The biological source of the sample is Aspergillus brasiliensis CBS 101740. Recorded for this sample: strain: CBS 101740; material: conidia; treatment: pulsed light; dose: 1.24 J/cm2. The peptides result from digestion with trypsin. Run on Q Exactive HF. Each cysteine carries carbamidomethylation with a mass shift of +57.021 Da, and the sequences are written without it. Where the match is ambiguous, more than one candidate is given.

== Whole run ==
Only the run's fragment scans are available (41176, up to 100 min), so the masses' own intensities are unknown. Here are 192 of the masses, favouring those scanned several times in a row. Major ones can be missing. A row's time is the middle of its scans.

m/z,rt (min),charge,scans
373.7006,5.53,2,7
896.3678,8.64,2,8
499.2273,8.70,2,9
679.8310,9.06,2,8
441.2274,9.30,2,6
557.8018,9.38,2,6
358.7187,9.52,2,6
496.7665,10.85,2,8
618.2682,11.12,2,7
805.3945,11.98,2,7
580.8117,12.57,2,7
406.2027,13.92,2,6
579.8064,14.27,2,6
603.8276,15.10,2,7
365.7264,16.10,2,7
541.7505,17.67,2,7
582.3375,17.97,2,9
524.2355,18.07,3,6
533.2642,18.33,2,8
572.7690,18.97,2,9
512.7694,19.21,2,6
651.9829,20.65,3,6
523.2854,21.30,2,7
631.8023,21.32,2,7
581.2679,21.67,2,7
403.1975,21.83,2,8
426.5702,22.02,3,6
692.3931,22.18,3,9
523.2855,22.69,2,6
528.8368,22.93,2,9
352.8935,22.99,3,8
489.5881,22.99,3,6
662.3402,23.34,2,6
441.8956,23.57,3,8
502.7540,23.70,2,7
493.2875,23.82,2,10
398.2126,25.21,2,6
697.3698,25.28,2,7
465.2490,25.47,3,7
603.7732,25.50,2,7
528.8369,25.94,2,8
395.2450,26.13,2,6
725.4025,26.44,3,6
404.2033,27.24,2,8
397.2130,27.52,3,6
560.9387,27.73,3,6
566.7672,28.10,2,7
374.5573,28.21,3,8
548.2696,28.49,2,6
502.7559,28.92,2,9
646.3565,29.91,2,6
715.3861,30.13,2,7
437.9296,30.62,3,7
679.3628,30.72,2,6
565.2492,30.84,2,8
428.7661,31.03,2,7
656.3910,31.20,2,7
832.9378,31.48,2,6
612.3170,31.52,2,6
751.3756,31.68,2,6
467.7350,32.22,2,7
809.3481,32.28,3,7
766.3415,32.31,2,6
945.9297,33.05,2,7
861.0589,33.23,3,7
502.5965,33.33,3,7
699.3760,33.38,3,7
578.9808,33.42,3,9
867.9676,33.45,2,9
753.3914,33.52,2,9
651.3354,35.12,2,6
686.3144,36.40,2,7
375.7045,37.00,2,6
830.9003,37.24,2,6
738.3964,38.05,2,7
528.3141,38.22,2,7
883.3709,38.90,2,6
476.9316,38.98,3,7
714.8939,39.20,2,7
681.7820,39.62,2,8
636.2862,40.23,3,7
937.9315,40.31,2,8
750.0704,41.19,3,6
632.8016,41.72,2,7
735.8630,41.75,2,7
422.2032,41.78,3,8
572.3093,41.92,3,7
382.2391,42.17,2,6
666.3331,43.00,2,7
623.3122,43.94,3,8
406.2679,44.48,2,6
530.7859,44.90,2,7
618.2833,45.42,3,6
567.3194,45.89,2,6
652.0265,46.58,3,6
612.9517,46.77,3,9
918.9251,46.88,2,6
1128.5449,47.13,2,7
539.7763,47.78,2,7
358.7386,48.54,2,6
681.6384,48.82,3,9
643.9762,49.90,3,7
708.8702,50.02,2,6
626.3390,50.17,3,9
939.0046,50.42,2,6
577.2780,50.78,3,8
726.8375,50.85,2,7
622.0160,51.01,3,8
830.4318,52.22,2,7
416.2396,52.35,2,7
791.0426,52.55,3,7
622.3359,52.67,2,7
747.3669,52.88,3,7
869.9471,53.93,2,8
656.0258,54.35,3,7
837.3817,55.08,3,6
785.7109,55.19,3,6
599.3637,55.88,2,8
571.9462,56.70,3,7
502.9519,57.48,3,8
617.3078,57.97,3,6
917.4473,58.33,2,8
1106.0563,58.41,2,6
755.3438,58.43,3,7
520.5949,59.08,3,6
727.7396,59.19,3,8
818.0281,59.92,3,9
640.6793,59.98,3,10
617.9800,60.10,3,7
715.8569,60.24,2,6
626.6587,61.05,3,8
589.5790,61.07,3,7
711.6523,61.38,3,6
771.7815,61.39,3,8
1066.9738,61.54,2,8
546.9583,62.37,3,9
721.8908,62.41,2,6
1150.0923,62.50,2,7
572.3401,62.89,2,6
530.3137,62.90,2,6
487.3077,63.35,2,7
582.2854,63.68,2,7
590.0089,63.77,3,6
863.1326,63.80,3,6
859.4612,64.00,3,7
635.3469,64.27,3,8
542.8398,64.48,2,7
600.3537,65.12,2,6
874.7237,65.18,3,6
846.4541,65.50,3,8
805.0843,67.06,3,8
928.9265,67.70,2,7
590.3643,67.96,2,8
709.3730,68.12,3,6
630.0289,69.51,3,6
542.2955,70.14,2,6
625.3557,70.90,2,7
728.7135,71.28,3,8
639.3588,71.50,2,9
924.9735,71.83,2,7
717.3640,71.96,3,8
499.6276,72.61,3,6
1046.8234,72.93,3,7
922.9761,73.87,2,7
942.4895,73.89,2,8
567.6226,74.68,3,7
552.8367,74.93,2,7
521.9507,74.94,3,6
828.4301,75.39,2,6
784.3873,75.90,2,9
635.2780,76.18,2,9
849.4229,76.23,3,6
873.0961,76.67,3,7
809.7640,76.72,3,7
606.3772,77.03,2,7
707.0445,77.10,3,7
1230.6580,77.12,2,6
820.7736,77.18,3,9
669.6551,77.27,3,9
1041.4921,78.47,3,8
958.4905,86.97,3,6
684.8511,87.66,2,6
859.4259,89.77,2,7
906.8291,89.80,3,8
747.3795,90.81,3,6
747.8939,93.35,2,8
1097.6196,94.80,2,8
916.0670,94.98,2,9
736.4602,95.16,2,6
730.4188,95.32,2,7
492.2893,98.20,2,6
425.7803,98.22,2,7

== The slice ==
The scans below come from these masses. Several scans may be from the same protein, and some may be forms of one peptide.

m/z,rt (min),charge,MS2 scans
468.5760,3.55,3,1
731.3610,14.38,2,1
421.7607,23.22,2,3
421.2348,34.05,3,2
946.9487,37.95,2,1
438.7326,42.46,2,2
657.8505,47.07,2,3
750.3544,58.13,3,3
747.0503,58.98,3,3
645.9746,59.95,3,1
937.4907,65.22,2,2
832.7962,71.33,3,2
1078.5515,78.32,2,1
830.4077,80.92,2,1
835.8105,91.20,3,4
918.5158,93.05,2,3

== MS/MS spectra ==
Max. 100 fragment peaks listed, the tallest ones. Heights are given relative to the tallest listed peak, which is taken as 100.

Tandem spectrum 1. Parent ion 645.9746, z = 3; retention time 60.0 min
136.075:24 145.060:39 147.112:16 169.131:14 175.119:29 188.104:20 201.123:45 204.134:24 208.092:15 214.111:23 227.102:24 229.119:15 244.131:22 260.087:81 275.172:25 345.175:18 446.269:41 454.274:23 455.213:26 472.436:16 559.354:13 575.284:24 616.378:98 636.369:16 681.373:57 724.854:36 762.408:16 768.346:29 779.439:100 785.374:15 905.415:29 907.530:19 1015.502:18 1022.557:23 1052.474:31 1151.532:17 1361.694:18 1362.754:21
Assignment: SGDIDPSLVFHYTNDAGK (confidence 0.99)
Fragment ions: [(136.08, "imm(Y)"), (145.06, "b2"), (147.11, "y1"), (204.13, "y2"), (260.09, "b3"), (275.17, "y3"), (681.37, "int PSLVFH"), (724.85, "y13(2+)"), (768.35, "y7"), (785.37, "b8"), (905.42, "y8"), (1052.47, "y9"), (1151.53, "y10")]

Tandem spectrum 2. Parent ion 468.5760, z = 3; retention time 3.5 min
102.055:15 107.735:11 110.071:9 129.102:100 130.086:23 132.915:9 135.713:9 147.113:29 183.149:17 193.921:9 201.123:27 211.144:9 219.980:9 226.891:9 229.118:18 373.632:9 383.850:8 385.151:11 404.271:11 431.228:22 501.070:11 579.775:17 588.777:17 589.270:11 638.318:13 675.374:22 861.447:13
Assignment: KVEADGEGDRTVK (confidence 0.99)
Fragment ions: [(102.06, "imm(E)"), (129.10, "y1-H2O"), (130.09, "y1-NH3"), (147.11, "y1"), (211.14, "b2-NH3"), (431.23, "y8(2+)"), (579.78, "b11(2+)"), (588.78, "y11(2+)"), (638.32, "y12(2+)"), (675.37, "y6"), (861.45, "y8")]

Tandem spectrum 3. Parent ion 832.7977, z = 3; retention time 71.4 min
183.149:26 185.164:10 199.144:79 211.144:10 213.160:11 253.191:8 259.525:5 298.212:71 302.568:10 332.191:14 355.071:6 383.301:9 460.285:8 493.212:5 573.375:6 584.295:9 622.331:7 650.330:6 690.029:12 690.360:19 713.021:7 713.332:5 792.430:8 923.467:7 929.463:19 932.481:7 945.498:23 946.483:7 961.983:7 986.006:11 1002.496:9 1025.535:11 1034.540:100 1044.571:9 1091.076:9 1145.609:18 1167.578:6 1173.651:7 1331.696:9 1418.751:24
Assignment: not identified

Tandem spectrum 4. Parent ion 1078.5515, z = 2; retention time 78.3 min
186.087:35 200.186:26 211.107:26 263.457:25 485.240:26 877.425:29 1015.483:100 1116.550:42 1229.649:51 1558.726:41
Assignment: ANVEALSLELTPEDVAEVEK (confidence 0.90)
Fragment ions: [(186.09, "b2"), (485.24, "b5"), (1015.48, "y9"), (1116.55, "y10"), (1229.65, "y11")]

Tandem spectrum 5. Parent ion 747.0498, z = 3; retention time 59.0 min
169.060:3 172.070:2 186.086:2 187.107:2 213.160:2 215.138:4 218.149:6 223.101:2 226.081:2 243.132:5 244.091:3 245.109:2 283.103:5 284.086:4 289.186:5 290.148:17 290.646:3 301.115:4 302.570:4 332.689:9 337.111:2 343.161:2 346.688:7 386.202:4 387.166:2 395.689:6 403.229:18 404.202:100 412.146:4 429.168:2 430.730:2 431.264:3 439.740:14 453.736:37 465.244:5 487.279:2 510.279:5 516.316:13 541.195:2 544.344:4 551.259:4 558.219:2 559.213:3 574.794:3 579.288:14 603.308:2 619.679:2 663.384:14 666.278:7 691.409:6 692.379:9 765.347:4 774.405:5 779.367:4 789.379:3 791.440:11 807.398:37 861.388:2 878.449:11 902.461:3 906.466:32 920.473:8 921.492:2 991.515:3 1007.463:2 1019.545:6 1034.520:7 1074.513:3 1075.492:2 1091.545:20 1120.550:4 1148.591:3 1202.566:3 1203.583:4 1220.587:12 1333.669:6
Assignment: YTWKEVNLPVSVM(ox)CIDIR (confidence 0.40)
Fragment ions: [(290.15, "b4(2+)"), (343.16, "int EVN"), (386.20, "y3-NH3"), (395.69, "b6-NH3(2+)"), (403.23, "y3"), (404.20, "b6(2+)"), (516.32, "y4"), (579.29, "b4"), (603.31, "y10(2+)"), (789.38, "b6-H2O"), (807.40, "b6"), (1034.52, "b8")]

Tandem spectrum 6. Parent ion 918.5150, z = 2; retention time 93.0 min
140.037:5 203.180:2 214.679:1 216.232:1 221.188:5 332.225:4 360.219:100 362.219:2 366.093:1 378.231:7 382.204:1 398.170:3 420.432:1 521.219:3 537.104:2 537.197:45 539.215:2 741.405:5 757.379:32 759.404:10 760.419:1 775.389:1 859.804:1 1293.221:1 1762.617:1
Assignment: no reliable match

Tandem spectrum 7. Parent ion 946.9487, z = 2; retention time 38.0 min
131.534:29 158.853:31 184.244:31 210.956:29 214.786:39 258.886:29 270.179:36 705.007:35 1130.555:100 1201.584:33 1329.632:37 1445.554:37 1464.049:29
Assignment: SQYNAGAAPSYVHDVTGR (confidence 0.60)
Fragment ions: [(1130.56, "y10"), (1201.58, "y11"), (1329.63, "y13")]

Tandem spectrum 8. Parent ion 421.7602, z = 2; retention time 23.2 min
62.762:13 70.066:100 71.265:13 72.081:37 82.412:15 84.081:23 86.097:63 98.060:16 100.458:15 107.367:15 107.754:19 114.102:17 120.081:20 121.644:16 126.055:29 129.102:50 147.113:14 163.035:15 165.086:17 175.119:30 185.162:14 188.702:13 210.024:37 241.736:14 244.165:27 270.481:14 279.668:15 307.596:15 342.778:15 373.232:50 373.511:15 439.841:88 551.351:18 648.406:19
Assignment: PPPPPLPK (confidence 0.98)
Fragment ions: [(70.07, "imm(P)"), (84.08, "imm(K-NH3)"), (86.10, "imm(L/I)"), (129.10, "y1-H2O"), (147.11, "y1"), (244.17, "y2"), (373.23, "y7(2+)"), (551.35, "y5"), (648.41, "y6")]

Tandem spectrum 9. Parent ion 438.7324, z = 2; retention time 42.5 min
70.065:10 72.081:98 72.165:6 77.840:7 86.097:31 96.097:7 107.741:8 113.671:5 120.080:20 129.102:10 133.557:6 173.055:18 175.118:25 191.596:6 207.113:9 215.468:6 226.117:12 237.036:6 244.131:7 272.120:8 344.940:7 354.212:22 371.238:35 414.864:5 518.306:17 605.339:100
Assignment: DGVSFPVR (confidence 0.99)
Fragment ions: [(70.07, "imm(P)"), (72.08, "imm(V)"), (120.08, "imm(F)"), (173.06, "b2"), (175.12, "y1"), (244.13, "a3"), (272.12, "b3"), (354.21, "y3-NH3"), (371.24, "y3"), (518.31, "y4"), (605.34, "y5")]

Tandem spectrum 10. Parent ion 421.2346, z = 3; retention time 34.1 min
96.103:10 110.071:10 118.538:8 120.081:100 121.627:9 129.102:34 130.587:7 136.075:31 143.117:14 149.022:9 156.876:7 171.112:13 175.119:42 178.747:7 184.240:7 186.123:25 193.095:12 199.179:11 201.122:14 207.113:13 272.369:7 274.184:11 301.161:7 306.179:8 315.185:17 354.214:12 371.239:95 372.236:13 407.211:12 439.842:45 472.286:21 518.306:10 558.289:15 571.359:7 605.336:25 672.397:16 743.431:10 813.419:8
Compared with scan 9, the neutral mass is about 385.23 Da heavier. Recurring here: that scan's y1, y3, y4 and y5. Shifted by that mass: that scan's b2 to 558.29 (b6 here).
Assignment: GSIKDGVSFPVR (confidence 0.99)
Fragment ions: [(120.08, "imm(F)"), (175.12, "y1"), (186.12, "y3(2+)"), (201.12, "int SI"), (274.18, "y2"), (354.21, "y3-NH3"), (371.24, "y3"), (518.31, "y4"), (558.29, "b6"), (605.34, "y5")]

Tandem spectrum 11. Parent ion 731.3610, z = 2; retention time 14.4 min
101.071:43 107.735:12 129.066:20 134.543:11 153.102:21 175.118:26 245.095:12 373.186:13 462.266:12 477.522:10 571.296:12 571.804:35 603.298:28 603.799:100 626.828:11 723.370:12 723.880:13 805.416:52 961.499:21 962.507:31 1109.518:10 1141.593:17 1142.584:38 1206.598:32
Assignment: GAQPM(ox)GVSAGQSTVR (confidence 0.90)
Fragment ions: [(101.07, "a2"), (129.07, "b2"), (175.12, "y1"), (462.27, "y4"), (571.30, "y12-CH4SO(2+)"), (603.30, "y12(2+)"), (805.42, "y8"), (961.50, "y10"), (1141.59, "y12-CH4SO")]

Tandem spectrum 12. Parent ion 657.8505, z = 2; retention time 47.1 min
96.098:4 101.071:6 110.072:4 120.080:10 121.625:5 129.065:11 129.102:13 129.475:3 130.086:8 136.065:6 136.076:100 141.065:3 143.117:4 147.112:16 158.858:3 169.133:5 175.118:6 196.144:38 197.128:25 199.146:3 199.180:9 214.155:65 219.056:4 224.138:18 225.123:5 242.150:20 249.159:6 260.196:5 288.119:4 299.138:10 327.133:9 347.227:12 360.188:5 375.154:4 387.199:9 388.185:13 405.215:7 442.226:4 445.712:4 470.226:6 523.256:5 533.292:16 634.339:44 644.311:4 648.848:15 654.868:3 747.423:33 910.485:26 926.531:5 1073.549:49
Assignment: QIYYITGESIK (confidence 0.99)
Fragment ions: [(101.07, "a1"), (129.10, "y1-H2O"), (130.09, "y1-NH3"), (136.08, "imm(Y)"), (147.11, "y1"), (214.16, "a2"), (224.14, "b2-H2O"), (225.12, "b2-NH3"), (242.15, "b2"), (260.20, "y2"), (288.12, "int TGE"), (299.14, "int YY-CO"), (327.13, "int YY"), (347.23, "y3"), (387.20, "b3-H2O"), (388.19, "b3-NH3"), (405.22, "b3"), (533.29, "y5"), (634.34, "y6"), (648.85, "p-H2O(2+)"), (747.42, "y7"), (910.49, "y8"), (1073.55, "y9")]

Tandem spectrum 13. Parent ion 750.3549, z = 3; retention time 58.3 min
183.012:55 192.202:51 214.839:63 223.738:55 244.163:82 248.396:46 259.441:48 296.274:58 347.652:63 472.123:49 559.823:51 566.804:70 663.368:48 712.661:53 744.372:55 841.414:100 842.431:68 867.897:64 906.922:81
Assignment: not identified

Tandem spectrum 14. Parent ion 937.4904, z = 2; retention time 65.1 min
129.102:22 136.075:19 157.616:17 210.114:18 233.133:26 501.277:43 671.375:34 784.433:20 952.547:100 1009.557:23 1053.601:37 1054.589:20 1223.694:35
Assignment: SVDTTM(ox)GLTPLAGLPGATR (confidence 0.90)
Fragment ions: [(501.28, "y5"), (671.38, "y7"), (952.55, "y10"), (1053.60, "y11"), (1223.69, "y13")]

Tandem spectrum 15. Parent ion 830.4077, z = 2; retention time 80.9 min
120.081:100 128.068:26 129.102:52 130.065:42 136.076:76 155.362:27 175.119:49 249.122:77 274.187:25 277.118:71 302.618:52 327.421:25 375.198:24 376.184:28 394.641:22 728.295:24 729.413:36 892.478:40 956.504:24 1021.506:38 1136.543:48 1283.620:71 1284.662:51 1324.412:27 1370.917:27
Assignment: EFVFDEYQILEAR isolated at M+1 (confidence 0.99)
Fragment ions: [(120.08, "imm(F)"), (136.08, "imm(Y)"), (175.12, "y1"), (249.12, "a2"), (277.12, "b2"), (375.20, "y3"), (376.18, "b3"), (729.41, "y6"), (892.48, "y7"), (1021.51, "y8"), (1136.54, "y9"), (1283.62, "y10")]

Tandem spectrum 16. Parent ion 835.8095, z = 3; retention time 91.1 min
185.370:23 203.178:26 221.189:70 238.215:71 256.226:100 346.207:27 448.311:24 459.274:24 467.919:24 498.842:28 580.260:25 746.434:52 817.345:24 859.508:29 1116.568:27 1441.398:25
Assignment: AVITTGLVLSQESLAYISSLLQAK (confidence 0.60)
Fragment ions: [(346.21, "y3"), (746.43, "y7"), (859.51, "y8")]

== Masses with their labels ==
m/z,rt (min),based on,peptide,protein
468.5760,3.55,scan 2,KVEADGEGDRTVK,Histidine kinase/HSP90-like ATPase domain-containing protein (A0A1L9UCE4)
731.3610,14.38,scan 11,GAQPM(ox)GVSAGQSTVR,Uncharacterized protein (A0A1L9UPA3)
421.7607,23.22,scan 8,PPPPPLPK,NADP-dependent oxidoreductase domain-containing protein (A0A1L9V0E0)
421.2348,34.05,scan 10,GSIKDGVSFPVR,Pathogenesis associated protein Cap20 (A0A1L9UG54)
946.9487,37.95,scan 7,SQYNAGAAPSYVHDVTGR (uncertain),"Uncharacterized protein (A0A1L9UPA3), if the peptide is right"
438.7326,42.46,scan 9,DGVSFPVR,Pathogenesis associated protein Cap20 (A0A1L9UG54)
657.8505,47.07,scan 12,QIYYITGESIK,Histidine kinase/HSP90-like ATPase domain-containing protein (A0A1L9UCE4)
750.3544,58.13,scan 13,unknown,-
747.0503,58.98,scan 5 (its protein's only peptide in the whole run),YTWKEVNLPVSVM(ox)CIDIR (only a guess),"Uncharacterized protein (A0A1L9U4S2), if the peptide is right (rests on one peptide)"
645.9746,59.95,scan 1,SGDIDPSLVFHYTNDAGK,Probable acetate kinase (A0A1L9UX41)
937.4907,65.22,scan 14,SVDTTM(ox)GLTPLAGLPGATR,Probable acetate kinase (A0A1L9UX41)
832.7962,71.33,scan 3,unknown,-
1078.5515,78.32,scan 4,ANVEALSLELTPEDVAEVEK,NADP-dependent oxidoreductase domain-containing protein (A0A1L9V0E0)
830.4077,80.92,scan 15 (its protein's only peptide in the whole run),EFVFDEYQILEAR isolated at M+1,Multifunctional tryptophan biosynthesis protein (A0A1L9UPJ7) (rests on one peptide)
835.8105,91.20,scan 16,AVITTGLVLSQESLAYISSLLQAK (uncertain),"Pathogenesis associated protein Cap20 (A0A1L9UG54), if the peptide is right"
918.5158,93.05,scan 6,unknown,-

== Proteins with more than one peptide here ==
- Scans 1 and 14: 2 peptides of Probable acetate kinase (ASPBRDRAFT_51827, A0A1L9UX41). These scans cover residues 228-264 of its 417 residues.
- Scans 2 and 12: 2 peptides of Histidine kinase/HSP90-like ATPase domain-containing protein (ASPBRDRAFT_131464, A0A1L9UCE4). These scans cover residues 464-474 and 622-634 of its 702 residues.
- Scans 4 and 8: 2 peptides of NADP-dependent oxidoreductase domain-containing protein (ASPBRDRAFT_36649, A0A1L9V0E0). These scans cover residues 2-9 and 307-326 of its 374 residues.
- Scans 9 and 10: 2 peptides of Pathogenesis associated protein Cap20 (ASPBRDRAFT_44872, A0A1L9UG54). These scans cover residues 109-120 of its 188 residues. Scan 16 may belong here too.